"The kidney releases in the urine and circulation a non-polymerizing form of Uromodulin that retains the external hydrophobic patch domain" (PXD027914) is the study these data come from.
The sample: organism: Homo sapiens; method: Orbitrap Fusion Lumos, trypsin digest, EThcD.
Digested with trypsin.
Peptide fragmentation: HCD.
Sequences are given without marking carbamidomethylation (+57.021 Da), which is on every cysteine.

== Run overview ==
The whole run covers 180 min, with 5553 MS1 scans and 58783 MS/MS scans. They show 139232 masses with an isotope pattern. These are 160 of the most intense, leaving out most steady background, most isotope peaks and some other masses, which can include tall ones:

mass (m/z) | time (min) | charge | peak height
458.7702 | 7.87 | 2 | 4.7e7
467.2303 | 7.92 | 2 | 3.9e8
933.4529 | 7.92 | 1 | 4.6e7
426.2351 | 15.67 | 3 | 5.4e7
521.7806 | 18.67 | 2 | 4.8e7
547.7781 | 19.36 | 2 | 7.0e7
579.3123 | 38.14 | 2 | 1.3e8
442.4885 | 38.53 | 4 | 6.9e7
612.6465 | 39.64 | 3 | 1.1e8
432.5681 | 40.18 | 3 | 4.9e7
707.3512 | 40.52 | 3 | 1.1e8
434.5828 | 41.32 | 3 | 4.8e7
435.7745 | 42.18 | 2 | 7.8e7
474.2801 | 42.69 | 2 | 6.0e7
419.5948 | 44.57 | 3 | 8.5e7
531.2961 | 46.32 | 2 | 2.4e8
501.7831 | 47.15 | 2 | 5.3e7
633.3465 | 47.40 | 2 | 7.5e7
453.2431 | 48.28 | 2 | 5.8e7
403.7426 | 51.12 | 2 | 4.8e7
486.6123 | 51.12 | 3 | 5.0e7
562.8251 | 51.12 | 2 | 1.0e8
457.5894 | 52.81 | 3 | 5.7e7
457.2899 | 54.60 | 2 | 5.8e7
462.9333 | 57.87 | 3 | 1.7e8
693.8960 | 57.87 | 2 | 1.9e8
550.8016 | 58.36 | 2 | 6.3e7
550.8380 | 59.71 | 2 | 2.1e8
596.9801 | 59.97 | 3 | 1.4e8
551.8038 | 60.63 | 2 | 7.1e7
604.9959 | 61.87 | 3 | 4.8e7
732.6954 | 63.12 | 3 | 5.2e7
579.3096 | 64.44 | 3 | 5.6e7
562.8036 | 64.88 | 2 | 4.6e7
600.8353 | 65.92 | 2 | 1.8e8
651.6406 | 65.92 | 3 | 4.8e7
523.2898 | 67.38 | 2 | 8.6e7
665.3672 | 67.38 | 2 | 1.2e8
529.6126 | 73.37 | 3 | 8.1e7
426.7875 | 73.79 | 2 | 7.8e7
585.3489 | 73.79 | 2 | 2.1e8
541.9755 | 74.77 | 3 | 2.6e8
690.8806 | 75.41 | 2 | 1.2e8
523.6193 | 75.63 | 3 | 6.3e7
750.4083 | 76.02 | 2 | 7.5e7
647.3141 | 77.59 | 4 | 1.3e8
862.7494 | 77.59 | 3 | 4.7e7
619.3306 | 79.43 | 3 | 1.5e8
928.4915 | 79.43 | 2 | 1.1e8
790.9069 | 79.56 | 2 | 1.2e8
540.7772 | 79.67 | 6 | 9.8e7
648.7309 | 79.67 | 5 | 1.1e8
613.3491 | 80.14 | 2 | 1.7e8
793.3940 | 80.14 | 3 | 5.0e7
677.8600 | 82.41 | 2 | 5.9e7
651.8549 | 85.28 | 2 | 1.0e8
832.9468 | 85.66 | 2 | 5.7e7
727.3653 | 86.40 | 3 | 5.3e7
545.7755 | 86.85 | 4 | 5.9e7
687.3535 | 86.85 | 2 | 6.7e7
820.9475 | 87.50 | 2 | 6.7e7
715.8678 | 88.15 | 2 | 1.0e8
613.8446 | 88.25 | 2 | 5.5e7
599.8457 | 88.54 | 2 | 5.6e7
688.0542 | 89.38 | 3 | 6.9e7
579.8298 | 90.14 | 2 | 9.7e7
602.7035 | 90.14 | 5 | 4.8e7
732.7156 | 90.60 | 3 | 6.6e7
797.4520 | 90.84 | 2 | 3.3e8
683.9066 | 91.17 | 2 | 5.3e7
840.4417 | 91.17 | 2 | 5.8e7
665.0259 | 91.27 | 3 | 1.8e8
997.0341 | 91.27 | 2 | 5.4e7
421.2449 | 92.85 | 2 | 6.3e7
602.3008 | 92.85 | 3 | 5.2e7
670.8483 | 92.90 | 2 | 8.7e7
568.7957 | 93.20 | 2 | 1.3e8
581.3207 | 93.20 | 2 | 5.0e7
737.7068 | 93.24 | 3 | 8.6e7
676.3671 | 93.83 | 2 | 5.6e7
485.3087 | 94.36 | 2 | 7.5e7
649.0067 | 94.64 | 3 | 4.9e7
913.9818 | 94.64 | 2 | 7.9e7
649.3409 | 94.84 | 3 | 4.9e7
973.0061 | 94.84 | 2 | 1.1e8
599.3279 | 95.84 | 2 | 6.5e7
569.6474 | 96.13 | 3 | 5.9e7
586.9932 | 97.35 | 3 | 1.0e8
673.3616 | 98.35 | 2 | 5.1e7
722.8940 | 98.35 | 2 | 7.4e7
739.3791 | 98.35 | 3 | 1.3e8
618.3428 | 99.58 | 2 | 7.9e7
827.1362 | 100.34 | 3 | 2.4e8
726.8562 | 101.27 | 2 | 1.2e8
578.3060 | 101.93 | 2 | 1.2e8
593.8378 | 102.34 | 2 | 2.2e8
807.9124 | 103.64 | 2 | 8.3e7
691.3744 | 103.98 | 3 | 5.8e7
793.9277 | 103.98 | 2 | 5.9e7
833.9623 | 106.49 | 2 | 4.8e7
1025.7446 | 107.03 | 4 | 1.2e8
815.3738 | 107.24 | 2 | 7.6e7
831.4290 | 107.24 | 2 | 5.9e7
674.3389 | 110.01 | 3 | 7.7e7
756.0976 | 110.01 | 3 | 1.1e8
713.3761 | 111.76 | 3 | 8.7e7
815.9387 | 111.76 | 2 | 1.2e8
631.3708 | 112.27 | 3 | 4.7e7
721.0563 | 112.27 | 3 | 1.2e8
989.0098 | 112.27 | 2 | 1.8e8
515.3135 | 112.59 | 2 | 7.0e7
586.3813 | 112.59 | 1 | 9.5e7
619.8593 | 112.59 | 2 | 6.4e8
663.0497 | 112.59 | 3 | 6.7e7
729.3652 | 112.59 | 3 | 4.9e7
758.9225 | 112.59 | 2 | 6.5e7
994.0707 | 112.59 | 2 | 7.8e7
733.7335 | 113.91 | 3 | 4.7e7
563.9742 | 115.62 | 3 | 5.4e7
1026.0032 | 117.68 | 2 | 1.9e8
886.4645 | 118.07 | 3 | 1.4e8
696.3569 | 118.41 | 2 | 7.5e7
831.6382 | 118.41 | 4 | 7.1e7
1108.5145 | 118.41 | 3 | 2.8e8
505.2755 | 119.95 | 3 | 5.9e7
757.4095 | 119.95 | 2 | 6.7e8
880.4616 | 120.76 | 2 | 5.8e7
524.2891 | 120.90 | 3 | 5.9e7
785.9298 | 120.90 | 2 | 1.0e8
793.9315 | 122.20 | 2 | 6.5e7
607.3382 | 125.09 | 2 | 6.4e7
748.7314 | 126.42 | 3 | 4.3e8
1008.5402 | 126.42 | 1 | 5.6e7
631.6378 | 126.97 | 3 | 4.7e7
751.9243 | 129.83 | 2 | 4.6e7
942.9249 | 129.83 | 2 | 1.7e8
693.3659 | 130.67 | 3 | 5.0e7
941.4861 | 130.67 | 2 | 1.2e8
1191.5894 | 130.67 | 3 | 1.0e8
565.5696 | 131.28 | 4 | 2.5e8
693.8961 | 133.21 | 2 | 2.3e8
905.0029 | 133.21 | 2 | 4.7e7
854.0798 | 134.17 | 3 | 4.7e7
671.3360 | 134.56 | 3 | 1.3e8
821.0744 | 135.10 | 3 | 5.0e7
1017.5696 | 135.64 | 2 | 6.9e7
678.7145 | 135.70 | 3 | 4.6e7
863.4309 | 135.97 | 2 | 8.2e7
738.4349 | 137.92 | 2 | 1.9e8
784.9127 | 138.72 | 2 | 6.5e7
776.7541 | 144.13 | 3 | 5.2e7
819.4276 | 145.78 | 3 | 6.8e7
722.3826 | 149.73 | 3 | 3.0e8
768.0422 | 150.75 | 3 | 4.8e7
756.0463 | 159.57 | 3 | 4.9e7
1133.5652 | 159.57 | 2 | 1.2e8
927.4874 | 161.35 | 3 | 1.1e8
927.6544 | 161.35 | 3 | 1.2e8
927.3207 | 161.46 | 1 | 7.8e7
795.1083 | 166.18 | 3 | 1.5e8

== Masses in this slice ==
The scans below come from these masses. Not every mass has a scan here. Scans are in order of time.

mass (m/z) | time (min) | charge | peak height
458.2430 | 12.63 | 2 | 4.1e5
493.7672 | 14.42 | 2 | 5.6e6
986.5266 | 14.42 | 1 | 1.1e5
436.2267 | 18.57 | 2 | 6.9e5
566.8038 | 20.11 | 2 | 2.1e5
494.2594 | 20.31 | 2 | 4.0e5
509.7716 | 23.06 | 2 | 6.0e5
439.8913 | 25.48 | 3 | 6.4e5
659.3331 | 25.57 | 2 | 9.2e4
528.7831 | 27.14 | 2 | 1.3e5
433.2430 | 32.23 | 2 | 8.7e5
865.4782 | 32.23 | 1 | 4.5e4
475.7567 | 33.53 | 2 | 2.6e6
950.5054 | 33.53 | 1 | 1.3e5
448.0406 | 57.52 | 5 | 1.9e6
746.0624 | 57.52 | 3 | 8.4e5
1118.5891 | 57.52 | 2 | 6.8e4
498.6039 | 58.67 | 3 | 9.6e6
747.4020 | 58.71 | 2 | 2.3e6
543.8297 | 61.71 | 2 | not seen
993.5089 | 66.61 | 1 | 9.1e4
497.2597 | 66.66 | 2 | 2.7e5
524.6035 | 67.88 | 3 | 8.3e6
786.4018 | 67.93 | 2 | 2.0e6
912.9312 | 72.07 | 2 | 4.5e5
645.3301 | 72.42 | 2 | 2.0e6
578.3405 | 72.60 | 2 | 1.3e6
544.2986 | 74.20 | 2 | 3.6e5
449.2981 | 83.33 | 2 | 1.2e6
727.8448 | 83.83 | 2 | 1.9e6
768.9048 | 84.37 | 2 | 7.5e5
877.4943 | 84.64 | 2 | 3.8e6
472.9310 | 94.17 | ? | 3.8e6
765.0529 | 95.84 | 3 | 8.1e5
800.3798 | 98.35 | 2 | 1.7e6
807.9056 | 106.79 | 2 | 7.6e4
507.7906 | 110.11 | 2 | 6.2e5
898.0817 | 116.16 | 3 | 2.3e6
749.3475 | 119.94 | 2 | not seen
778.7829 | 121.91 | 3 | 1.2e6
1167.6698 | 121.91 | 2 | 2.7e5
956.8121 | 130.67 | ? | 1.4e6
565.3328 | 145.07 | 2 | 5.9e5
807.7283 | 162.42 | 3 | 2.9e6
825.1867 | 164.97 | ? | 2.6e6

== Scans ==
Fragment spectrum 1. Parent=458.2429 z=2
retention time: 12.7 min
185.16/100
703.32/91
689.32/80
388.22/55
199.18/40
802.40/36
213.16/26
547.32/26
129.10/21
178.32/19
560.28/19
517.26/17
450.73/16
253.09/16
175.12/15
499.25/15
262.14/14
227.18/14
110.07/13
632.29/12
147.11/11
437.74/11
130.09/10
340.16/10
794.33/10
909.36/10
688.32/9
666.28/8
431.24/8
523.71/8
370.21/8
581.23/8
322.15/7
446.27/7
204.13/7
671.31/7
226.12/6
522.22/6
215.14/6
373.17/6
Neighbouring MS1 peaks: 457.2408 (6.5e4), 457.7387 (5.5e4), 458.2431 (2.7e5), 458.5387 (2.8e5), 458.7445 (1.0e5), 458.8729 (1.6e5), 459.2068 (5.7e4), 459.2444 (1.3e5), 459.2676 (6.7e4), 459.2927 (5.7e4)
Labelled peaks:
- y1+ +K, 147.11
- y2+ +G, 204.13
- y4+ +PS, 388.22
- y5+ +E, 517.26
- y6+ +D, 632.29
- y7+ +A, 703.32
- y8+ +V, 802.40
- b2+ +LV, 213.16
- y1-H2O+, 129.10
- y1-NH3+, 130.09
- y4-H2O+, 370.21
- y5-H2O+, 499.25
- a2+, 185.16
Candidate sequences: {"LVADEPSGK": 0.99}

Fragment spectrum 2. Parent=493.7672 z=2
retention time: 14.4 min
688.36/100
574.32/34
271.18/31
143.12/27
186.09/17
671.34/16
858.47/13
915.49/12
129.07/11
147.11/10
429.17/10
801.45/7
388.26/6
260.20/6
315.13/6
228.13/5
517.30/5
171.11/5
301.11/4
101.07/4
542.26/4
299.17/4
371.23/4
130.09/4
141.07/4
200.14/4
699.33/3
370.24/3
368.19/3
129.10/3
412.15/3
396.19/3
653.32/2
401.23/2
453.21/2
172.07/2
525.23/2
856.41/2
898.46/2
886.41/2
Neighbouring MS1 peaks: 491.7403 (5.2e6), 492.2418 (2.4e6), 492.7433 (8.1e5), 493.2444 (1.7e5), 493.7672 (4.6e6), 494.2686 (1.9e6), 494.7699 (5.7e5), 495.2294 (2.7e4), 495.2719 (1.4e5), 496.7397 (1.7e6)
Labelled peaks:
- y1+ +K, 147.11
- y2+ +I, 260.20
- y3+ +Q, 388.26
- y4+ +E, 517.30
- y5+ +G, 574.32
- y6+ +N, 688.36
- y7+ +I, 801.45
- y7++, 401.23
- y8+ +G, 858.47
- y9+ +G, 915.49
- b2+ +AG, 129.07
- b3+ +G, 186.09
- b4+ +I, 299.17
- y1-H2O+, 129.10
- y1-NH3+, 130.09
- y3-H2O+, 370.24
- y3-NH3+, 371.23
- y6-NH3+, 671.34
- y9-NH3+, 898.46
- b5-NH3+, 396.19
- b6-NH3+, 453.21
- a2+, 101.07
- a4+, 271.18
- int. GI-CO, 143.12
- int. GI, 171.11
- int. NG, 172.07
- int. IN-CO, 200.14
- int. IN, 228.13
- int. NGE, 301.11
- int. GEQ, 315.13
- int. NGEQ, 429.17
Candidate sequences: {"AGGINGEQIK": 0.99}

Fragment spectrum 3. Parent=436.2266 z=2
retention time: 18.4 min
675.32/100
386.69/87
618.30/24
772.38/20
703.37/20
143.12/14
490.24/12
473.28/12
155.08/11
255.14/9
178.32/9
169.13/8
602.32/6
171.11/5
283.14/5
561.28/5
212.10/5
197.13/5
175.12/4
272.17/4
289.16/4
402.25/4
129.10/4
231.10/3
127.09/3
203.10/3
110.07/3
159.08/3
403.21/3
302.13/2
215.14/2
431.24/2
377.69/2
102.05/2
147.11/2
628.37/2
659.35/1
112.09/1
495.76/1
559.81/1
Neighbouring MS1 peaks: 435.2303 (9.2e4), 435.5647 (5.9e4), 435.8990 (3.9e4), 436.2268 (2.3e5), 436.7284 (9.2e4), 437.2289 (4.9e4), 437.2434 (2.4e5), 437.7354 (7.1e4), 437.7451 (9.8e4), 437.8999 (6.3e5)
Labelled peaks:
- y1+ +R, 175.12
- y2+ +P, 272.17
- y3+ +M, 403.21
- y4+ +S, 490.24
- y5+ +A, 561.28
- y6+ +G, 618.30
- y7+ +G, 675.32
- y8+ +P, 772.38
- y8++, 386.69
- b2+ +VP, 197.13
- y2-NH3+, 255.14
- y8-H2O++, 377.69
- a2+, 169.13
- int. PG-CO, 127.09
- int. PG, 155.08
- int. AS, 159.08
- int. PGG, 212.10
- int. PGGA, 283.14
- immonium R-NH3, 112.09
Candidate sequences: {"VPGGASMPR": 0.99}

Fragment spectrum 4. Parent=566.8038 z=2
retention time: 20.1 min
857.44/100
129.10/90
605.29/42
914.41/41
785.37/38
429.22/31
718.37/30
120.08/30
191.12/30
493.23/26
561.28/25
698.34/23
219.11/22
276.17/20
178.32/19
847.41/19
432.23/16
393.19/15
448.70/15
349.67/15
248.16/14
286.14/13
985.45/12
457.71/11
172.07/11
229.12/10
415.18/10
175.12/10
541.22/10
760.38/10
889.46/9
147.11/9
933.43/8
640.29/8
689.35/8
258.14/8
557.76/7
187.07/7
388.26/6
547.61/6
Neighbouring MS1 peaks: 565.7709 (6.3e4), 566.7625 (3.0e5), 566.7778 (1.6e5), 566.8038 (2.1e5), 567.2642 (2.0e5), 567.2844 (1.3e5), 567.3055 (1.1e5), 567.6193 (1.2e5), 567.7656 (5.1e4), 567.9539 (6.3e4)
Labelled peaks:
- y1+ +K, 147.11
- y4+ +AVA, 388.26
- y7+ +DAD, 689.35
- y8+ +A, 760.38
- y9+ +P, 857.44
- y9++, 429.22
- b2+ +FK, 276.17
- y1-H2O+, 129.10
- int. DAV, 286.14
- int. PADADA, 541.22
- immonium F, 120.08
Candidate sequences: {"FKPADADAVAK": 0.99}
Probable second peptide in the scan: FAESHEWAR (2+), giving y1+ 175.12, b2+ 219.11, y3+ 432.23, y4+ 561.28, y5+ 698.34, y6+ 785.37, y7+ 914.41, y8+ 985.45

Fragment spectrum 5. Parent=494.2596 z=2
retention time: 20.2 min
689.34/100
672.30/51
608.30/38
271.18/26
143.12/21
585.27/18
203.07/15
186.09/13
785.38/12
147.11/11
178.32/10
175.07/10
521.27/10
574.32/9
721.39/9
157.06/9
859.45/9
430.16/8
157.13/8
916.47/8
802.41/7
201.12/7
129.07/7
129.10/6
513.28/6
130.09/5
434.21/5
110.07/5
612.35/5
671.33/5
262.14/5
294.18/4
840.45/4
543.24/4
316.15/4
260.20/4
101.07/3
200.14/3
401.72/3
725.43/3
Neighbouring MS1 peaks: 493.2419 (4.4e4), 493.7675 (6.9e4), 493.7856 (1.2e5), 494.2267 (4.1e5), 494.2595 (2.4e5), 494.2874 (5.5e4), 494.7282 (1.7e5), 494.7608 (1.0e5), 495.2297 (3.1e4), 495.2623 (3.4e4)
Relative to scan 2, the neutral mass is about 0.98 Da heavier. The peaks in common include that scan's b2+, b3+, y1+, y2+ and y5+. Moved by the same mass, divided by the ion's charge: that scan's y6+ to 689.34, y7++ to 401.72, y8+ to 859.45, y9+ to 916.47.
Labelled peaks:
- y1+ +K, 147.11
- y2+ +I, 260.20
- y5+ +GEQ, 574.32
- y6+ +N[+0.9840], 689.34
- y7++ +I, 401.72
- y8+ +G, 859.45
- y9+ +G, 916.47
- b2+ +AG, 129.07
- b3+ +G, 186.09
- y1-H2O+, 129.10
- y1-NH3+, 130.09
- y6-H2O+, 671.33
- a2+, 101.07
- int. N[+0.9840]GEQ, 430.16
Candidate sequences: {"AGGIN[+0.9840]GEQIK": 0.99}

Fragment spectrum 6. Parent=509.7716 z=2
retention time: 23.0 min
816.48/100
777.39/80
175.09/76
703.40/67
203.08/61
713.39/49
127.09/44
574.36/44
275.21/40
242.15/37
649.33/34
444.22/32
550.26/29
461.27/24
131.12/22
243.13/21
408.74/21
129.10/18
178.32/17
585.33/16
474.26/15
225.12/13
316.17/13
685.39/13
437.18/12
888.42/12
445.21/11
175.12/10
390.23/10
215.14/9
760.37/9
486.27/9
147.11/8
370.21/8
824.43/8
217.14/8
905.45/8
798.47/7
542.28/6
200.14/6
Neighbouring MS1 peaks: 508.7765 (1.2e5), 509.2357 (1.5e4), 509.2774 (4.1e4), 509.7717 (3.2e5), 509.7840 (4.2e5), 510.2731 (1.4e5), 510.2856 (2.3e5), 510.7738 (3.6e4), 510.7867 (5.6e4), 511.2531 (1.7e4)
Labelled peaks:
- y1+ +R, 175.12
- y3+ +M[+15.9949]D, 437.18
- y4+ +L, 550.26
- y5+ +V, 649.33
- y6+ +Q, 777.39
- y7+ +Q, 905.45
- b2+ +IQ, 242.15
- b3+ +Q, 370.21
- y4-CH4SO+, 486.27
- y5-CH4SO+, 585.33
- y5-H2O++, 316.17
- y6-CH4SO+, 713.39
- y6-NH3+, 760.37
- y7-NH3+, 888.42
- y7-H2O++, 444.22
- b2-NH3+, 225.12
Candidate sequences: {"IQQVLM[+15.9949]DR": 0.99}

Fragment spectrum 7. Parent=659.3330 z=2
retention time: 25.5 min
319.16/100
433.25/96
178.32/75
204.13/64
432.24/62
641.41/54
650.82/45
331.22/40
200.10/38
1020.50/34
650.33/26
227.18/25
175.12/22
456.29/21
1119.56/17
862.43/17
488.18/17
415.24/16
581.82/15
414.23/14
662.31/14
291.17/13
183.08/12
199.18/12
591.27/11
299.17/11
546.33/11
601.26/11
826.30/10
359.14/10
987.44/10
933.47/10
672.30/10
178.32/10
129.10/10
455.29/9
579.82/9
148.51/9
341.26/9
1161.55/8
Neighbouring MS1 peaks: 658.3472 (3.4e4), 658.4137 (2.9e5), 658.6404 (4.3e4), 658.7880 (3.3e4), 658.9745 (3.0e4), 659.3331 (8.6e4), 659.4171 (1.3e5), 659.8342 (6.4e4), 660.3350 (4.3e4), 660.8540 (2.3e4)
Labelled peaks:
- y1+ +R, 175.12
- y2+ +R, 331.22
- b3+ +CPT, 359.14
- b4+ +E, 488.18
- b5+ +I, 601.26
- b6+ +A, 672.30
- b9+ +ISD, 987.44
- precursor-H2O++, 650.33
- precursor-NH3++, 650.82
Candidate sequences: {"CPTEIAISDRR": 0.99}

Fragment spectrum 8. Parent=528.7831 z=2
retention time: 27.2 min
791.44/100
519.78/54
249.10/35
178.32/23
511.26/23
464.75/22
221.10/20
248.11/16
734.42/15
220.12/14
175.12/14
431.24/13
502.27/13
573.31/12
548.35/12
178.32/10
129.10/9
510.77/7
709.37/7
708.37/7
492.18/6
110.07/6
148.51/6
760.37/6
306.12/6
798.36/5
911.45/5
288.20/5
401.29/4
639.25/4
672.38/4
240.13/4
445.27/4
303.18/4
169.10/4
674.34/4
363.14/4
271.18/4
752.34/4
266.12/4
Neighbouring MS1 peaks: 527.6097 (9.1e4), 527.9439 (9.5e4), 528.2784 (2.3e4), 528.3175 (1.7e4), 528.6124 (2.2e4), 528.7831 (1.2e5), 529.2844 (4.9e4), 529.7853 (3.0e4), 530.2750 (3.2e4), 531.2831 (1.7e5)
Labelled peaks:
- y1+ +R, 175.12
- y2+ +L, 288.20
- y3+ +I, 401.29
- y4+ +F, 548.35
- y6+ +GE, 734.42
- y7+ +G, 791.44
- y8++ +H, 464.75
- b2+ +QH, 266.12
- y2-NH3+, 271.18
- b2-H2O+, 248.11
- b2-NH3+, 249.10
- b3-NH3+, 306.12
- b4-NH3+, 363.14
- b5-NH3+, 492.18
- b6-NH3+, 639.25
- b7-NH3+, 752.34
- precursor-H2O++, 519.78
- immonium H, 110.07
Candidate sequences: {"QHGGEFILR": 0.99}

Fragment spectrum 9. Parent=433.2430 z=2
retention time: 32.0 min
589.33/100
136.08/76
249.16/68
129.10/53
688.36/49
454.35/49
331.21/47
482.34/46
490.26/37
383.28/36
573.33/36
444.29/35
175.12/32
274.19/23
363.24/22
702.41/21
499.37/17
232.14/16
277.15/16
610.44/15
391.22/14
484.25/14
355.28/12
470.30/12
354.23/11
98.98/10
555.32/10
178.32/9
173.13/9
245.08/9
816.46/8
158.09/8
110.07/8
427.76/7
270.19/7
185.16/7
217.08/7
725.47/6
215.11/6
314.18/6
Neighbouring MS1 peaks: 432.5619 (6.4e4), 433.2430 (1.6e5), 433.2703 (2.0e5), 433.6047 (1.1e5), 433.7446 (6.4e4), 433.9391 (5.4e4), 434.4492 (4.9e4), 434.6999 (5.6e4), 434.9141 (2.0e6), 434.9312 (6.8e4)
Labelled peaks:
- y1+ +R, 175.12
- y2+ +V, 274.19
- y4+ +SE, 490.26
- y5+ +V, 589.33
- y6+ +L, 702.41
- b2+ +YL, 277.15
- y1-NH3+, 158.09
- a2+, 249.16
- immonium Y, 136.08
Candidate sequences: {"YLVSEVR": 0.85}
Probable second peptide in the scan: RLLVKDEIVGR (3+), giving y2+ 232.14, b2+ 270.19, y3+ 331.21, b3+ 383.28, y4+ 444.29, b4+ 482.34, y5+ 573.33, b5+ 610.44, y6+ 688.36, b6+ 725.47, y7+ 816.46

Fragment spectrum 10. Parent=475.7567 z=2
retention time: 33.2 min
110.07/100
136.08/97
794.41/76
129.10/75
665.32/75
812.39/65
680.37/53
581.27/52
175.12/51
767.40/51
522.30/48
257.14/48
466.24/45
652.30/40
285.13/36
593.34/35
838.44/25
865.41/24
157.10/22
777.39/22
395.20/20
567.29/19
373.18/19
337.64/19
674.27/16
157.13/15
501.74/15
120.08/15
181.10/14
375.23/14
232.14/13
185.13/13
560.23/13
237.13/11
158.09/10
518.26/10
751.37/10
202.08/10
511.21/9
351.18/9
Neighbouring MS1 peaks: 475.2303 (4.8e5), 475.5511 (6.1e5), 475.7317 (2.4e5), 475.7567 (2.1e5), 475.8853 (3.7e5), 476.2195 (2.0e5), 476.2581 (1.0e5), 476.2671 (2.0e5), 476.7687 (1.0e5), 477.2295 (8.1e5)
Labelled peaks:
- y1+ +R, 175.12
- y3+ +TV, 375.23
- y4+ +F, 522.30
- y5+ +A, 593.34
- y6+ +S, 680.37
- y7+ +N, 794.41
- b2+ +GV, 157.10
- y1-NH3+, 158.09
- y7-NH3+, 777.39
- a2+, 129.10
- immonium F, 120.08
Candidate sequences: {"GVNSAFTVR": 0.99}

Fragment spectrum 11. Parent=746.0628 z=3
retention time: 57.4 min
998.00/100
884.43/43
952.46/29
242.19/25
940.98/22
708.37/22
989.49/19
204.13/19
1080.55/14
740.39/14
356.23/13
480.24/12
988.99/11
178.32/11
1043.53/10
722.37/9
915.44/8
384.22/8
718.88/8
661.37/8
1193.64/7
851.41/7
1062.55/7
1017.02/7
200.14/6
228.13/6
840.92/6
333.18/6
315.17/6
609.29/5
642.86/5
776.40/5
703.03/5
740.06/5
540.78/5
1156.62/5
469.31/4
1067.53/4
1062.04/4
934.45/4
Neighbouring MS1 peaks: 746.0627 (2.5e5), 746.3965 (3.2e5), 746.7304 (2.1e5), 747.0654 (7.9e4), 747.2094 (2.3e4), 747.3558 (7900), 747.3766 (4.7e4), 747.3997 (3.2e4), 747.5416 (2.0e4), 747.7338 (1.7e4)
Labelled peaks:
- y2+ +GK, 204.13
- y3+ +E, 333.18
- y4+ +F, 480.24
- y5+ +E, 609.29
- y6+ +L, 722.37
- y7+ +E, 851.41
- y8+ +T, 952.46
- y9+ +K, 1080.55
- y9++, 540.78
- y10+ +L, 1193.64
- y11++ +K, 661.37
- y12++ +D, 718.88
- y13++ +D, 776.40
- y14++ +Q[+0.9840], 840.92
- y15++ +S, 884.43
- y16++ +L, 940.98
- y17++ +N, 998.00
- y3-H2O+, 315.17
- y8-H2O+, 934.45
- y9-H2O+, 1062.55
- y17-H2O++, 988.99
- y17-NH3++, 989.49
- int. NL-CO, 200.14
- int. NL, 228.13
- int. KL, 242.19
Candidate sequences: {"LQNLSQ[+0.9840]DDKLKTELEFEGK": 0.90}

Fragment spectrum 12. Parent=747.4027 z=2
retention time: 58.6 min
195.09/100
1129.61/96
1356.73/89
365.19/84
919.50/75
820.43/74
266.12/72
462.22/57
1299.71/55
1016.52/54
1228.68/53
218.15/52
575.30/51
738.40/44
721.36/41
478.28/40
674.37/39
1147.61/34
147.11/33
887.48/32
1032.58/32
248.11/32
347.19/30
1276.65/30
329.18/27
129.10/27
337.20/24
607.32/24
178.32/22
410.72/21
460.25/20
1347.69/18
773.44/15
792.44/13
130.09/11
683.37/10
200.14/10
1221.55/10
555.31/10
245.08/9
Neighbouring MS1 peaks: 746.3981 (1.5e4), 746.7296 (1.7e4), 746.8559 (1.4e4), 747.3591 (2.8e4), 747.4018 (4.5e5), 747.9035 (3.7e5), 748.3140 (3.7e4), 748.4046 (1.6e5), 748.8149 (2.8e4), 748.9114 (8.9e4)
Labelled peaks:
- y1+ +K, 147.11
- y2+ +A, 218.15
- y3+ +E, 347.19
- y4+ +D, 462.22
- y5+ +I, 575.30
- y6+ +V, 674.37
- y7+ +V, 773.44
- y8+ +N, 887.48
- y9+ +E, 1016.52
- y10+ +L, 1129.61
- y11+ +V, 1228.68
- y12+ +A, 1299.71
- y13+ +G, 1356.73
- b2+ +HG, 195.09
- b3+ +A, 266.12
- b4+ +V, 365.19
- b5+ +L, 478.28
- b6+ +E, 607.32
- b7+ +N, 721.36
- b8+ +V, 820.43
- b8++, 410.72
- b9+ +V, 919.50
- b9++, 460.25
- b10+ +I, 1032.58
- b11+ +D, 1147.61
- b12+ +E, 1276.65
- b13+ +A, 1347.69
- y1-H2O+, 129.10
- y1-NH3+, 130.09
- y2-H2O+, 200.14
- y3-H2O+, 329.18
- b3-H2O+, 248.11
- a4+, 337.20
- a8+, 792.44
- precursor-H2O++, 738.40
- int. DE, 245.08
Candidate sequences: {"HGAVLENVVIDEAK": 0.99}

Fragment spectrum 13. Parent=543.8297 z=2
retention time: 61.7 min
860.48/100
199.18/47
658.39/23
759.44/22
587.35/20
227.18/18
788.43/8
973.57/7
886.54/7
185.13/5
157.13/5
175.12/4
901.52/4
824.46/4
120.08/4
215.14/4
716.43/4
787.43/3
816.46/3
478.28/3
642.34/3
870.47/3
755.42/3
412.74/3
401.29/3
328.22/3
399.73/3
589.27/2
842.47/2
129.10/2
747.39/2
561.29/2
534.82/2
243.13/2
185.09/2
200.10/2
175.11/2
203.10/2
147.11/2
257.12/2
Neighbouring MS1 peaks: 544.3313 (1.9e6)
Labelled peaks:
- y1+ +R, 175.12
- y3+ +IL, 401.29
- y5+ +GE, 587.35
- y6+ +A, 658.39
- y7+ +T, 759.44
- y8+ +T, 860.48
- y9+ +I, 973.57
- b2+ +II, 227.18
- b3+ +T, 328.22
- y8-H2O+, 842.47
- y9-H2O++, 478.28
- a2+, 199.18
- precursor-H2O++, 534.82
- int. TT-CO, 175.11
- int. TT-H2O, 185.09
- int. TT, 203.10
- int. IT, 215.14
- int. EI, 243.13
Candidate sequences: {"IITTAGEILR": 0.99}
Probable second peptide in the scan: LMRPSGLQSVADEVK (3+), giving y1+ 147.11, y5+ 561.29, b6+ 642.34, y7+ 747.39, b7+ 755.42

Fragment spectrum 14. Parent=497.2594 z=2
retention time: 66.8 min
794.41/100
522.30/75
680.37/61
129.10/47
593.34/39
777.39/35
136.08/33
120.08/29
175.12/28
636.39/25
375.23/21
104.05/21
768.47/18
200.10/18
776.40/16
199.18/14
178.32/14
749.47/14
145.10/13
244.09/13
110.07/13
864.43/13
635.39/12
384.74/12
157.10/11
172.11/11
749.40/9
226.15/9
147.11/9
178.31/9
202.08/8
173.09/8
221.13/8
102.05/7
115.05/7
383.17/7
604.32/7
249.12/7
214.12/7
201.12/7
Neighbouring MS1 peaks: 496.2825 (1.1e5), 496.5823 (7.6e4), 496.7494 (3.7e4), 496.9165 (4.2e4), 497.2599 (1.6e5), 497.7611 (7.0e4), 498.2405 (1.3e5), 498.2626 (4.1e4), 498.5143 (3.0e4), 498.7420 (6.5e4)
Compared with scan 10, this peptide measures about 43.01 Da heavier. Recurring here: scan 10's y1+, y3+, y4+, y5+, y6+ and y7+. Shifted by that mass: that scan's b2+ to 200.10.
Labelled peaks:
- y1+ +R, 175.12
- y3+ +TV, 375.23
- y4+ +F, 522.30
- y5+ +A, 593.34
- y6+ +S, 680.37
- y7+ +N, 794.41
- b2+ +[+43.0058]-GV, 200.10
- y7-H2O+, 776.40
- y7-NH3+, 777.39
- b4-H2O+, 383.17
- a2+, 172.11
- int. TV, 201.12
- int. NS, 202.08
- int. VN, 214.12
- int. FT-CO, 221.13
- int. FT, 249.12
- immonium F, 120.08
Candidate sequences: {"[+43.0058]-GVNSAFTVR": 0.85}

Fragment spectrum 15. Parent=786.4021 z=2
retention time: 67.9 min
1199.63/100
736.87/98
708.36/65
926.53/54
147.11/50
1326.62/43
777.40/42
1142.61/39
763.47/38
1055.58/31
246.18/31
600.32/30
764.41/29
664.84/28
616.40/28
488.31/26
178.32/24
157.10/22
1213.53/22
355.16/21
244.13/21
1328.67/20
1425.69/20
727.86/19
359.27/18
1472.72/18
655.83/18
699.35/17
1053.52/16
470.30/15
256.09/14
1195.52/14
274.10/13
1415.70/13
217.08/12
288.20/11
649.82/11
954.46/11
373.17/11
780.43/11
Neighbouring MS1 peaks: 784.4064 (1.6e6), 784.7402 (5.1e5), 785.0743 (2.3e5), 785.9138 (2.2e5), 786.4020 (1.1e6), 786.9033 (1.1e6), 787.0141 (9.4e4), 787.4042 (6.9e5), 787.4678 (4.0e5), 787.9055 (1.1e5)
Labelled peaks:
- y1+ +K, 147.11
- y2+ +V, 246.18
- y3+ +L, 359.27
- y4+ +E, 488.31
- y5+ +K, 616.40
- y6+ +F, 763.47
- y7+ +Y, 926.53
- y8+ +E, 1055.58
- y9+ +S, 1142.61
- y10+ +G, 1199.63
- y10++, 600.32
- y11+ +E, 1328.67
- y11++, 664.84
- y12+ +S, 1415.70
- y12++, 708.36
- y13+ +G, 1472.72
- y13++, 736.87
- b2+ +VG, 157.10
- b3+ +S, 244.13
- b4+ +E, 373.17
- b11+, 1213.53
- b12+ +L, 1326.62
- b13+ +V, 1425.69
- y4-H2O+, 470.30
- y11-H2O++, 655.83
- y12-H2O++, 699.35
- y13-H2O++, 727.86
- b4-H2O+, 355.16
- b11-H2O+, 1195.52
- precursor-H2O++, 777.40
- int. SE, 217.08
- int. GSE-H2O, 256.09
- int. GSE, 274.10
Candidate sequences: {"VGSEGSEYFKELVK": 0.99}

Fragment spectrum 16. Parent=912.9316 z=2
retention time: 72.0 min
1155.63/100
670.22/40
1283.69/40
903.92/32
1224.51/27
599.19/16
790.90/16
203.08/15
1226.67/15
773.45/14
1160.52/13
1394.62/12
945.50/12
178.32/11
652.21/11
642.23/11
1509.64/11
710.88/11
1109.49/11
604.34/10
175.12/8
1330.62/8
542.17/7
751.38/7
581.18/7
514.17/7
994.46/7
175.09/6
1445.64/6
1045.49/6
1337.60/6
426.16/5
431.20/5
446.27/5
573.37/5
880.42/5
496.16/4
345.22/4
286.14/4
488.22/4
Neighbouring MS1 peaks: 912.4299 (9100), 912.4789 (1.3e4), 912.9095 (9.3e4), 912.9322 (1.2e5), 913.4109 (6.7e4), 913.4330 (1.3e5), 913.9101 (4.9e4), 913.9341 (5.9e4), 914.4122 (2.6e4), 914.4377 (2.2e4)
Labelled peaks:
- y1+ +R, 175.12
- y5+, 573.37
- y7+ +AE, 773.45
- y9+ +GD, 945.50
- y11+ +PL, 1155.63
- y12+ +A, 1226.67
- y13+ +G, 1283.69
- y14++ +H, 710.88
- y15++ +C, 790.90
- b4+, 542.17
- b5+ +G, 599.19
- b6+ +A, 670.22
- b5-H2O+, 581.18
- b6-H2O+, 652.21
- a4+, 514.17
- a6+, 642.23
- precursor-H2O++, 903.92
- int. LGD, 286.14
- int. CHGA, 426.16
Candidate sequences: {"EDCHGAPLGDAEIALTR": 0.99}

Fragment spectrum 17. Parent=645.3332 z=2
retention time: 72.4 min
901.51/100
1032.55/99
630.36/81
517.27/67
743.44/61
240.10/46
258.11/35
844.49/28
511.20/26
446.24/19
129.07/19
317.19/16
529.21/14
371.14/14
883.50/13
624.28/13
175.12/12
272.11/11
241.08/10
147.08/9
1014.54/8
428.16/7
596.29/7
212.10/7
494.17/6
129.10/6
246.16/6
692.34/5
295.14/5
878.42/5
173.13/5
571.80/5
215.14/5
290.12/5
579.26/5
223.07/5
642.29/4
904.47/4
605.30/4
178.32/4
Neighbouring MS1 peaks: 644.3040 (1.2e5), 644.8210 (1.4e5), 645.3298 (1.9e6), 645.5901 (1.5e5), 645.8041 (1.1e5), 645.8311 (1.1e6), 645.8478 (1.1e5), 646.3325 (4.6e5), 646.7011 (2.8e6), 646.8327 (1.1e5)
Labelled peaks:
- y1+ +R, 175.12
- y2+ +A, 246.16
- y3+ +A, 317.19
- y4+ +E, 446.24
- y5+ +A, 517.27
- y6+ +L, 630.36
- y7+ +L, 743.44
- y8+ +T, 844.49
- y9+ +G, 901.51
- y10+ +M, 1032.55
- b2+ +EQ, 258.11
- y9-H2O+, 883.50
- y10-H2O+, 1014.54
- y11-H2O++, 571.80
- b2-H2O+, 240.10
- b2-NH3+, 241.08
- b3-H2O+, 371.14
- b4-H2O+, 428.16
- b5-H2O+, 529.21
- b6-H2O+, 642.29
- int. TL, 215.14
- int. MGT-H2O, 272.11
- int. MGT, 290.12
Candidate sequences: {"EQMGTLLAEAAR": 0.99}

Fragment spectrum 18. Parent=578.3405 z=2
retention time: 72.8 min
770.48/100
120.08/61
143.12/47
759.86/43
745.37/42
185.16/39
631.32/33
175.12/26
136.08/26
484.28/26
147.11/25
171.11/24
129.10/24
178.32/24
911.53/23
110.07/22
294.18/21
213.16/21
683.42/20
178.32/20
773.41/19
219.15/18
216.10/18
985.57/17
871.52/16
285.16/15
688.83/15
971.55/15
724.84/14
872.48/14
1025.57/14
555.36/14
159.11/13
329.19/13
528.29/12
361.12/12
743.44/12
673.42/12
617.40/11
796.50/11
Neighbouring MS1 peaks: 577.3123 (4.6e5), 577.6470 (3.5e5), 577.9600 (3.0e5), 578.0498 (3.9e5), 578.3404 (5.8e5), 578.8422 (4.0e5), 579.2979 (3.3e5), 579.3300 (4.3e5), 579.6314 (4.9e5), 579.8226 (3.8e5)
Labelled peaks:
- y1+ +K, 147.11
- y7+, 673.42
- y8+ +P, 770.48
- y9+ +T, 871.52
- y10+ +N, 985.57
- b2+ +GL, 171.11
- b3+ +N, 285.16
- y1-H2O+, 129.10
- y10-H2O++, 484.28
- a2+, 143.12
Candidate sequences: {"GLNTPSIAAALK": 0.90}
Probable second peptide in the scan: MNDLQLLGPR (2+), giving y1+ 175.12, y3+ 329.19, b3+ 361.12, y5+ 555.36, y6+ 683.42, y7+ 796.50, y8+ 911.53, y9+ 1025.57

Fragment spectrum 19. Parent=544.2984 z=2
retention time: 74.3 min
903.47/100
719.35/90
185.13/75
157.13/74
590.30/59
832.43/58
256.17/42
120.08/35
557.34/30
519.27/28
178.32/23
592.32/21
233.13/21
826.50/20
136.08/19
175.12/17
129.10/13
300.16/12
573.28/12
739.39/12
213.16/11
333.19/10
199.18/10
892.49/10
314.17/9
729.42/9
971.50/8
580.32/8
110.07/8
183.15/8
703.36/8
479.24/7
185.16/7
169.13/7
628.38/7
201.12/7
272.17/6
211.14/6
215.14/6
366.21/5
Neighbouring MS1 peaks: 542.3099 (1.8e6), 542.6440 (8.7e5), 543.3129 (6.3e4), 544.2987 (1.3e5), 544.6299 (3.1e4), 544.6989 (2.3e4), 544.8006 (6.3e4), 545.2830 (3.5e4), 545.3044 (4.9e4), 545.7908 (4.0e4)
Labelled peaks:
- y1+ +R, 175.12
- y3+ +SA, 333.19
- y4+ +W, 519.27
- y5+ +A, 590.30
- y6+ +E, 719.35
- y7+ +L, 832.43
- y8+ +A, 903.47
- b2+ +AL, 185.13
- b3+ +A, 256.17
- y5-NH3+, 573.28
- a2+, 157.13
- int. ALE, 314.17
Candidate sequences: {"ALALEAWSAR": 0.99}

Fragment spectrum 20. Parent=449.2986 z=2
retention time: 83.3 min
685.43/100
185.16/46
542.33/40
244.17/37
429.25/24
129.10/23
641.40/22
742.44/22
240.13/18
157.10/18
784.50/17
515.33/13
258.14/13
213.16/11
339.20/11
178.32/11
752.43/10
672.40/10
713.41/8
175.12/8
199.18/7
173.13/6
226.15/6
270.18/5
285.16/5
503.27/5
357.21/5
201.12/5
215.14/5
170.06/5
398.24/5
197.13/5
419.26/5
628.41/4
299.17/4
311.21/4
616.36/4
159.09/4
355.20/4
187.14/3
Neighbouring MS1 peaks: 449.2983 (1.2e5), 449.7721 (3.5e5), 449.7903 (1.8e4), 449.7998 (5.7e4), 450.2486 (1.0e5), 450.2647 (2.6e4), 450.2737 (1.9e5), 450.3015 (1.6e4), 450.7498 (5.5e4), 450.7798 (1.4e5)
Labelled peaks:
- y1+ +R, 175.12
- y4+ +NLL, 515.33
- y5+ +I, 628.41
- y6+ +G, 685.43
- y7+ +V, 784.50
- b2+ +LV, 213.16
- b3+ +G, 270.18
- a2+, 185.16
- int. GIN, 285.16
- int. GINL, 398.24
Candidate sequences: {"LVGINLLR": 0.99}

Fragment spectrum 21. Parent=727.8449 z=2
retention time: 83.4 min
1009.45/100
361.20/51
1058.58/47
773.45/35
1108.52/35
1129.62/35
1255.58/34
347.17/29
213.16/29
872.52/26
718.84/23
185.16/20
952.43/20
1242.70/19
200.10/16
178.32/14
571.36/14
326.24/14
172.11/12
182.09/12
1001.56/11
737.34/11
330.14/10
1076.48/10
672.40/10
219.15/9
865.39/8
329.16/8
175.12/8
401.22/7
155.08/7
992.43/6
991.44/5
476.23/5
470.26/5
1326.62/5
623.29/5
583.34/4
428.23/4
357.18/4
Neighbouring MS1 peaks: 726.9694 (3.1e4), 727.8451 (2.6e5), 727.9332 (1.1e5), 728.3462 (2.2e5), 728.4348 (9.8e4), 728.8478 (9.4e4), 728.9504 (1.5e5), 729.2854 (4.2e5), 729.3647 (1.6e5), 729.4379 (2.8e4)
Labelled peaks:
- y1+ +R, 175.12
- y2+ +W, 361.20
- y3+ +D, 476.23
- y4+ +F, 623.29
- y5+ +N, 737.34
- y6+ +Q, 865.39
- y7+ +S, 952.43
- y8+ +G, 1009.45
- y9+ +V, 1108.52
- y10+ +F, 1255.58
- y11+ +A, 1326.62
- b2+ +QA, 200.10
- b3+ +F, 347.17
- y8-H2O+, 991.44
- y8-NH3+, 992.43
- b2-H2O+, 182.09
- b3-H2O+, 329.16
- b3-NH3+, 330.14
- b4-H2O+, 428.23
- b10-H2O+, 1076.48
- a2+, 172.11
- precursor-H2O++, 718.84
Candidate sequences: {"QAFVGSQNFDWR": 0.99}

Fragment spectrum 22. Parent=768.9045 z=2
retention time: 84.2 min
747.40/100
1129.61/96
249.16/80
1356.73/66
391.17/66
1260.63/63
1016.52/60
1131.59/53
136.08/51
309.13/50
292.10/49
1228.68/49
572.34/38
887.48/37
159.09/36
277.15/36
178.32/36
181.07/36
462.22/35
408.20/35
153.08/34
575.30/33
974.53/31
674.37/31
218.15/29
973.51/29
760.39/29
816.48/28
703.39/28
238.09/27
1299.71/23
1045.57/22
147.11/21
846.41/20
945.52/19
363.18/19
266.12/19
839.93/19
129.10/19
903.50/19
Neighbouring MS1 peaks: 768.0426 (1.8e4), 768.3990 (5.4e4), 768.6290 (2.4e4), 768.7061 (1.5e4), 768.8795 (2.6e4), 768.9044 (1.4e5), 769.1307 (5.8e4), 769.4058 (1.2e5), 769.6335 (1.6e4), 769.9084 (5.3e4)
Against scan 12, the neutral mass is about 43.00 Da heavier. Recurring here: that scan's y5+, y6+, y8+, y9+, y10+, y11+, y12+ and y13+. Moved by the same mass: that scan's b2+ to 238.09, b3+ to 309.13, b4+ to 408.20.
Labelled peaks:
- y1+ +K, 147.11
- y2+ +A, 218.15
- y4+ +DE, 462.22
- y5+ +I, 575.30
- y6+ +V, 674.37
- y8+ +NV, 887.48
- y9+ +E, 1016.52
- y10+ +L, 1129.61
- y11+ +V, 1228.68
- y12+ +A, 1299.71
- y13+ +G, 1356.73
- b1+ +[+43.0058]-H, 181.07
- b2+ +G, 238.09
- b3+ +A, 309.13
- b4+ +V, 408.20
- y1-H2O+, 129.10
- b8-NH3+, 846.41
- a1+, 153.08
- precursor-NH3++, 760.39
Candidate sequences: {"[+43.0058]-HGAVLENVVIDEAK": 0.90}

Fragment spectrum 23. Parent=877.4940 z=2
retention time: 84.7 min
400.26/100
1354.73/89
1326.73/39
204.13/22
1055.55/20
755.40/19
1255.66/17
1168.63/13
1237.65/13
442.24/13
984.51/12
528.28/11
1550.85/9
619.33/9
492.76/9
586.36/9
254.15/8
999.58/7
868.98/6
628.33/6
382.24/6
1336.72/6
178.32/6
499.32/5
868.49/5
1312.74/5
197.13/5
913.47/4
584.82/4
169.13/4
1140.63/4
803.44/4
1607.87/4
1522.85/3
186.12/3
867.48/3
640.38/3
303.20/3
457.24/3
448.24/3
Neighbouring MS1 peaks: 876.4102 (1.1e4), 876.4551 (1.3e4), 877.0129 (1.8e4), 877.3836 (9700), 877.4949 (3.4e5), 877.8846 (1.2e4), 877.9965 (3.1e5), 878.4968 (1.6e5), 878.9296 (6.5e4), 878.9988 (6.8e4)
Labelled peaks:
- y2+ +GK, 204.13
- y3+ +V, 303.20
- y4+ +P, 400.26
- y5+ +V, 499.32
- y6+ +S, 586.36
- y11+, 999.58
- y14+ +VVD, 1312.74
- b4+, 442.24
- b6+ +VV, 640.38
- b7+ +D, 755.40
- b9+ +TG, 913.47
- b9++, 457.24
- b10+ +A, 984.51
- b10++, 492.76
- b11+ +A, 1055.55
- b11++, 528.28
- b12+ +I, 1168.63
- b12++, 584.82
- b13+ +S, 1255.66
- b13++, 628.33
- b14+ +V, 1354.73
- b16+ +PV, 1550.85
- b17+ +G, 1607.87
- y2-H2O+, 186.12
- y4-H2O+, 382.24
- y16-H2O+, 1522.85
- b9-H2O++, 448.24
- b13-H2O+, 1237.65
- b13-H2O++, 619.33
- b14-H2O+, 1336.72
- a12+, 1140.63
- a14+, 1326.73
- precursor-H2O++, 868.49
- precursor-NH3++, 868.98
- int. VP-CO, 169.13
- int. VP, 197.13
- int. PVG, 254.15
Candidate sequences: {"RGLDVVDTGAAISVPVGK": 0.99}

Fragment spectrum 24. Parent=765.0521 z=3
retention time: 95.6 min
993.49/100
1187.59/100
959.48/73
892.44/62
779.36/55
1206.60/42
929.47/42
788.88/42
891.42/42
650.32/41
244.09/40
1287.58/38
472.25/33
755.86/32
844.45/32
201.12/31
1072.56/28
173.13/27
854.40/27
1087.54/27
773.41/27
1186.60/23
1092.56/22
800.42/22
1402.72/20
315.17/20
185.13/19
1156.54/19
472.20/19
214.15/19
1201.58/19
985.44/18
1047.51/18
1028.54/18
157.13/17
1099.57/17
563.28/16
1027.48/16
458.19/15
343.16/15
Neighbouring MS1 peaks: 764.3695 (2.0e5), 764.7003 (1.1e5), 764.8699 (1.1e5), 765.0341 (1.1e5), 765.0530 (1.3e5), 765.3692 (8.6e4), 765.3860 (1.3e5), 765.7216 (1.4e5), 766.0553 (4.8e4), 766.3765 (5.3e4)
Labelled peaks:
- y5+, 563.28
- y6+ +S, 650.32
- y7+ +E, 779.36
- y8+ +L, 892.44
- y9+ +T, 993.49
- y10+ +V, 1092.56
- y11+ +N, 1206.60
- y13+ +PV, 1402.72
- b2+ +VT, 201.12
- b8+, 891.42
- b10+ +PV, 1087.54
- b11+ +N, 1201.58
- a2+, 173.13
- int. NVT, 315.17
Candidate sequences: {"VTGFENKDPVNVTLESGMLDK": 0.90}
Probable second peptide in the scan: IADGDLMGFDASAVEAEKPEAR (3+), giving b2+ 185.13, b5+ 472.20, y4+ 472.25, y7+ 800.42, y8+ 929.47, y9+ 1028.54, y10+ 1099.57, y11+ 1186.60

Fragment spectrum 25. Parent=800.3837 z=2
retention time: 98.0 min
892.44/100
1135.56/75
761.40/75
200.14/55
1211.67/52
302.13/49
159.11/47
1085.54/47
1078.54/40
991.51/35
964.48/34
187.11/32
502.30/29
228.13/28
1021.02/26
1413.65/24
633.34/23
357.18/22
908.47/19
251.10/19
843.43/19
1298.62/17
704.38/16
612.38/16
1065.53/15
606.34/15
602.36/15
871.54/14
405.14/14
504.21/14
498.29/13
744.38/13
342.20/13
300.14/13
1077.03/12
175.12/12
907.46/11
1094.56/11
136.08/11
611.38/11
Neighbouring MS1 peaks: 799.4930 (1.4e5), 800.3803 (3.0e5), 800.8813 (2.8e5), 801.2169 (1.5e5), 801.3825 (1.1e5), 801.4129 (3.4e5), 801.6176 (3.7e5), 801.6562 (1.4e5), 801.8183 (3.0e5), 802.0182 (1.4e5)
Labelled peaks:
- y5+, 502.30
- y6+ +M, 633.34
- y7+ +A, 704.38
- y8+ +G, 761.40
- y9+ +M, 892.44
- y10+ +V, 991.51
- y11+ +S, 1078.54
- y12+ +G, 1135.56
- y13+ +Y, 1298.62
- y14+ +D, 1413.65
- b2+ +SV, 187.11
- b3+ +D, 302.13
- b5-H2O+, 504.21
- a2+, 159.11
- int. GGL, 228.13
- immonium Y, 136.08
Candidate sequences: {"SVDYGSVMGAMGGLQK": 0.90}

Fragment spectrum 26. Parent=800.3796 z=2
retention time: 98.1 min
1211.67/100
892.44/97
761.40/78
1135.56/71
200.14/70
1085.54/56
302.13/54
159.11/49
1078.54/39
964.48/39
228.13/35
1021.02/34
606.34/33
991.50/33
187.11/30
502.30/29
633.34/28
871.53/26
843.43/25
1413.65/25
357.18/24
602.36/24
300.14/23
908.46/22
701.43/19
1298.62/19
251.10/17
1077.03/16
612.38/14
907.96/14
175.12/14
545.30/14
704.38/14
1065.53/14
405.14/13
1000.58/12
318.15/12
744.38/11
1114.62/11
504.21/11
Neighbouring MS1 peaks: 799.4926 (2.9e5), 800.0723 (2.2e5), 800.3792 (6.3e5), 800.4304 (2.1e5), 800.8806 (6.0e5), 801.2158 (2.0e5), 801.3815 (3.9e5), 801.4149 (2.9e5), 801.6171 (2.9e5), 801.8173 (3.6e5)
The same precursor as scan 25 and at about the same time. Shared peaks include scan 25's y7+, y8+, y9+, y10+, y11+, y12+, y13+ and y14+.
Labelled peaks:
- y5+, 502.30
- y6+ +M, 633.34
- y7+ +A, 704.38
- y8+ +G, 761.40
- y9+ +M, 892.44
- y10+ +V, 991.50
- y11+ +S, 1078.54
- y12+ +G, 1135.56
- y13+ +Y, 1298.62
- y14+ +D, 1413.65
- b2+ +SV, 187.11
- b3+ +D, 302.13
- b5-H2O+, 504.21
- a2+, 159.11
- int. GGL, 228.13
- int. SVM-H2O, 300.14
- int. SVM, 318.15
Candidate sequences: {"SVDYGSVMGAMGGLQK": 0.99}

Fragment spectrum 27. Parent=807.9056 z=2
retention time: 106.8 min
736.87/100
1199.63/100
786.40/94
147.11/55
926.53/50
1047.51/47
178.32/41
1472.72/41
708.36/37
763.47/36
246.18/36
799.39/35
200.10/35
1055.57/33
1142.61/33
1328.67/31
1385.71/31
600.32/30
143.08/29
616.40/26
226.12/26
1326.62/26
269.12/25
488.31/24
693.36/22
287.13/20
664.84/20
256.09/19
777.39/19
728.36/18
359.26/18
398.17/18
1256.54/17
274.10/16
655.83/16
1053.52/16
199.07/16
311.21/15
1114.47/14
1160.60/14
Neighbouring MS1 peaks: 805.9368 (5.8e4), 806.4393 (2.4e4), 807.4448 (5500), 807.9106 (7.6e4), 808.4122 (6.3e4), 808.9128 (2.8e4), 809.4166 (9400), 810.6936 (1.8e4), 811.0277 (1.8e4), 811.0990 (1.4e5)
Relative to scan 15, the neutral mass is about 43.01 Da heavier. The peaks in common include that scan's y9+, y10+, y10++, y11+, y11++, y12++, y13+ and y13++. Moved by the same mass: that scan's b2+ to 200.10, b3+ to 287.13, b11+ to 1256.54.
Labelled peaks:
- y1+ +K, 147.11
- y2+ +V, 246.18
- y3+ +L, 359.26
- y4+ +E, 488.31
- y5+ +K, 616.40
- y6+ +F, 763.47
- y7+ +Y, 926.53
- y8+ +E, 1055.57
- y9+ +S, 1142.61
- y10+ +G, 1199.63
- y10++, 600.32
- y11+ +E, 1328.67
- y11++, 664.84
- y12++ +S, 708.36
- y13+ +G, 1472.72
- y13++, 736.87
- b1+ +[+43.0058]-V, 143.08
- b2+ +G, 200.10
- b3+ +S, 287.13
- b11+, 1256.54
- y11-H2O++, 655.83
- b3-H2O+, 269.12
- b4-H2O+, 398.17
- precursor-NH3++, 799.39
- int. GSE-H2O, 256.09
- int. GSE, 274.10
Candidate sequences: {"[+43.0058]-VGSEGSEYFKELVK": 0.85}

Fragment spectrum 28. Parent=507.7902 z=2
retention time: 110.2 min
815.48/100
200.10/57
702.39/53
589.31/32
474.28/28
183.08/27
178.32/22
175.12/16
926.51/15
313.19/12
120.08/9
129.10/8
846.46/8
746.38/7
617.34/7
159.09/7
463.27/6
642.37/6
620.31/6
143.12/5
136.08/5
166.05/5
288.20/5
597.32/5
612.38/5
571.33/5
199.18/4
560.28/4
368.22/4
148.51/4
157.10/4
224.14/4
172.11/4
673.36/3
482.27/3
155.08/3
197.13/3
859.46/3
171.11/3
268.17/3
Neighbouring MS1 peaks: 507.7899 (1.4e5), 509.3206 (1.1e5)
Labelled peaks:
- y1+ +R, 175.12
- y2+ +L, 288.20
- y3+ +W, 474.28
- y4+ +D, 589.31
- y5+ +L, 702.39
- y6+ +L, 815.48
- b2+ +AQ, 200.10
- b3+ +L, 313.19
- y7-NH3+, 926.51
- y7-H2O++, 463.27
- b2-NH3+, 183.08
- a2+, 172.11
- immonium W, 159.09
Candidate sequences: {"AQLLDWLR": 0.95}

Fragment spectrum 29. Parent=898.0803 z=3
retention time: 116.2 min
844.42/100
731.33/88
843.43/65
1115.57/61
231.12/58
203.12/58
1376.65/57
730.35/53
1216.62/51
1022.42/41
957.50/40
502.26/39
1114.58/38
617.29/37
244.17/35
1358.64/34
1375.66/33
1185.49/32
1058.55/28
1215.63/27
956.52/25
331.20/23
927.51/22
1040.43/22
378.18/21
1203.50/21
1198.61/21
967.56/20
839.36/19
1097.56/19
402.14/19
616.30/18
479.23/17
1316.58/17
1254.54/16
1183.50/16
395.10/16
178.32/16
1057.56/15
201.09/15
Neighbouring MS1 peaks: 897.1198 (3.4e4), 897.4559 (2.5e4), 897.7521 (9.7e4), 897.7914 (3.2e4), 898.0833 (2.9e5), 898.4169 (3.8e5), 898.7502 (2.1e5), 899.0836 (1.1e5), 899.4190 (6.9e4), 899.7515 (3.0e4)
Labelled peaks: nothing assigned
Candidate sequences: unknown

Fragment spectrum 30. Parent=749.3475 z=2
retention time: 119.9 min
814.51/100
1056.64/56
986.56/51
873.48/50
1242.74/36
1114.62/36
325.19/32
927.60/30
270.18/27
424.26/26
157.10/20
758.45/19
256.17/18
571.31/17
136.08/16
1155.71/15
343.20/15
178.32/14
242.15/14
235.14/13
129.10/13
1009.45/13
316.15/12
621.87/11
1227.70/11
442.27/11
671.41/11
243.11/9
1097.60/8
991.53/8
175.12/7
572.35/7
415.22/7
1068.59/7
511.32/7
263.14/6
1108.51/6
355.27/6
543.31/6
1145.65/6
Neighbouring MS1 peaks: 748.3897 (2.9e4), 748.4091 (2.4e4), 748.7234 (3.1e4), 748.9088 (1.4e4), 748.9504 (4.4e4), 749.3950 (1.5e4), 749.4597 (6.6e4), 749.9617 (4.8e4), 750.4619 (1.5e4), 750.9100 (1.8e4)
Labelled peaks:
- y1+ +R, 175.12
- y8+, 1009.45
- y9+ +V, 1108.51
- b2+ +[+43.0058]-QA, 243.11
Candidate sequences: {"[+43.0058]-QAFVGSQNFDWR": 0.40}

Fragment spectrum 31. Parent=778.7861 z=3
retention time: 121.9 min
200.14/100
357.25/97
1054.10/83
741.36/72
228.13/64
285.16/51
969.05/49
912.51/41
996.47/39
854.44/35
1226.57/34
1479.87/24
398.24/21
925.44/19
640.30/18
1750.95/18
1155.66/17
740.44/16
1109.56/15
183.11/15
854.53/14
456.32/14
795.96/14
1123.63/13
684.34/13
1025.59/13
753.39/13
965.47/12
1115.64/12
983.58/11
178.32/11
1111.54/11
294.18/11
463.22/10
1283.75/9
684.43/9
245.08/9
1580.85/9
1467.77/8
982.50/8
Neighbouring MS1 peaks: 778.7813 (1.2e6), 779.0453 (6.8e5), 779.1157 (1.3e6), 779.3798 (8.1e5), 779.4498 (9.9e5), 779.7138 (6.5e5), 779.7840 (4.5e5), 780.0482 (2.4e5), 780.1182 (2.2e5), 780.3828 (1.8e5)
Labelled peaks:
- y3+ +PLK, 357.25
- y4+ +V, 456.32
- y6+ +EV, 684.43
- y8+ +GL, 854.53
- y9+ +E, 983.58
- y11+ +TA, 1155.66
- y12+ +K, 1283.75
- y14+ +PV, 1479.87
- y14++, 740.44
- y17++ +SEQ, 912.51
- y18++ +L, 969.05
- y19++ +L, 1025.59
- y20++ +G, 1054.10
- b2+ +NL, 228.13
- b3+ +G, 285.16
- b4+ +L, 398.24
- y15-NH3++, 795.96
- a2+, 200.14
Candidate sequences: {"NLGLLSEQPVKTAEGLEVVPLK": 0.90}

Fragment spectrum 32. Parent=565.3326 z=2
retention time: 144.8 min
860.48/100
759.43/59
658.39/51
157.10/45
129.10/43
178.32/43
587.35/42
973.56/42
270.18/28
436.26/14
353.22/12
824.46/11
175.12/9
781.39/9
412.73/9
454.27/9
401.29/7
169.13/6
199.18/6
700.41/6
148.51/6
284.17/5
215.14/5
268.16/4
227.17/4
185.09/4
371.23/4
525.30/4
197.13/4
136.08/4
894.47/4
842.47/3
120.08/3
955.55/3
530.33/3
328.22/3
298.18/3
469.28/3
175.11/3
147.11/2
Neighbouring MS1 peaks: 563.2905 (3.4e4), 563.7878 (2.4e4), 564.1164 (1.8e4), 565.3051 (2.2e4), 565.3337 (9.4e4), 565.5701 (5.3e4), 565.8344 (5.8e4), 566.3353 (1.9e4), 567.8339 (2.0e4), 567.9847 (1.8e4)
Compared with scan 13, this peptide measures about 43.01 Da heavier. The peaks in common include scan 13's y1+, y3+, y5+, y6+, y7+, y8+ and y9+. Moved by the same mass: that scan's b2+ to 270.18, b3+ to 371.23.
Labelled peaks:
- y1+ +R, 175.12
- y3+ +IL, 401.29
- y4+ +E, 530.33
- y5+ +G, 587.35
- y6+ +A, 658.39
- y7+ +T, 759.43
- y8+ +T, 860.48
- y9+ +I, 973.56
- b1+ +[+43.0058]-I, 157.10
- b2+ +I, 270.18
- b3+ +T, 371.23
- b9+, 955.55
- b3-H2O+, 353.22
- b4-H2O+, 454.27
- b5-H2O+, 525.30
- a1+, 129.10
- int. IT-H2O, 197.13
- int. IL-CO, 199.18
- int. IT, 215.14
- int. IL, 227.17
Candidate sequences: {"[+43.0058]-IITTAGEILR": 0.90}

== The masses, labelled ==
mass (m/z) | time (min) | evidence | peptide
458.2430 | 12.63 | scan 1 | LVADEPSGK
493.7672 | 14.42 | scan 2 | AGGINGEQIK
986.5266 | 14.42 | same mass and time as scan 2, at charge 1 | AGGINGEQIK
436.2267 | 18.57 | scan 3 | VPGGASMPR
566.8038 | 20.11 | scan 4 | FKPADADAVAK
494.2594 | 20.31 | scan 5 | AGGIN[+0.9840]GEQIK
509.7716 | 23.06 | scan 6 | IQQVLM[+15.9949]DR
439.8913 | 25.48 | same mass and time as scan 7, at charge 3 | CPTEIAISDRR
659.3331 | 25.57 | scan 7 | CPTEIAISDRR
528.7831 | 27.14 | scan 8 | QHGGEFILR
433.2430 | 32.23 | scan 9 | YLVSEVR
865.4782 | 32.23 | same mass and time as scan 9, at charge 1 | YLVSEVR
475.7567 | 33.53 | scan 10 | GVNSAFTVR
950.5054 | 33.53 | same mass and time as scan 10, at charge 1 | GVNSAFTVR
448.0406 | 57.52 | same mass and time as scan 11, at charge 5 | LQNLSQ[+0.9840]DDKLKTELEFEGK
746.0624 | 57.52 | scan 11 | LQNLSQ[+0.9840]DDKLKTELEFEGK
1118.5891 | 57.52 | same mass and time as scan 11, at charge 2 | LQNLSQ[+0.9840]DDKLKTELEFEGK
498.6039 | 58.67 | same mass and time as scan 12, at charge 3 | HGAVLENVVIDEAK
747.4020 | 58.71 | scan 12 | HGAVLENVVIDEAK
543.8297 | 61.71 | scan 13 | IITTAGEILR
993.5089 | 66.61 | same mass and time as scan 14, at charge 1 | [+43.0058]-GVNSAFTVR
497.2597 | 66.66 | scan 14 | [+43.0058]-GVNSAFTVR
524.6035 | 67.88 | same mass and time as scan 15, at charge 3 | VGSEGSEYFKELVK
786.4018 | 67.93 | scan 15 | VGSEGSEYFKELVK
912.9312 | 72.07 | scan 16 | EDCHGAPLGDAEIALTR
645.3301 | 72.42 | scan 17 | EQMGTLLAEAAR
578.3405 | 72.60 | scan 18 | GLNTPSIAAALK
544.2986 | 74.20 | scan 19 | ALALEAWSAR
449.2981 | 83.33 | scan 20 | LVGINLLR
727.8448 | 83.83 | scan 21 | QAFVGSQNFDWR
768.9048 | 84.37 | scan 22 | [+43.0058]-HGAVLENVVIDEAK
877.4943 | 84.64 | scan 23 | RGLDVVDTGAAISVPVGK
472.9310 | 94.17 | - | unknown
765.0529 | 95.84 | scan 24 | VTGFENKDPVNVTLESGMLDK
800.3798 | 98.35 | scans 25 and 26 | SVDYGSVMGAMGGLQK
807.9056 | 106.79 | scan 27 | [+43.0058]-VGSEGSEYFKELVK
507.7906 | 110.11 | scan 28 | AQLLDWLR
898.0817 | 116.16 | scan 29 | unknown
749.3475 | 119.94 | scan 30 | [+43.0058]-QAFVGSQNFDWR (only a guess)
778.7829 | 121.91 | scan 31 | NLGLLSEQPVKTAEGLEVVPLK
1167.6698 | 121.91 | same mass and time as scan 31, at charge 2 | NLGLLSEQPVKTAEGLEVVPLK
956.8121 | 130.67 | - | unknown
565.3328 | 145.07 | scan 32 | [+43.0058]-IITTAGEILR
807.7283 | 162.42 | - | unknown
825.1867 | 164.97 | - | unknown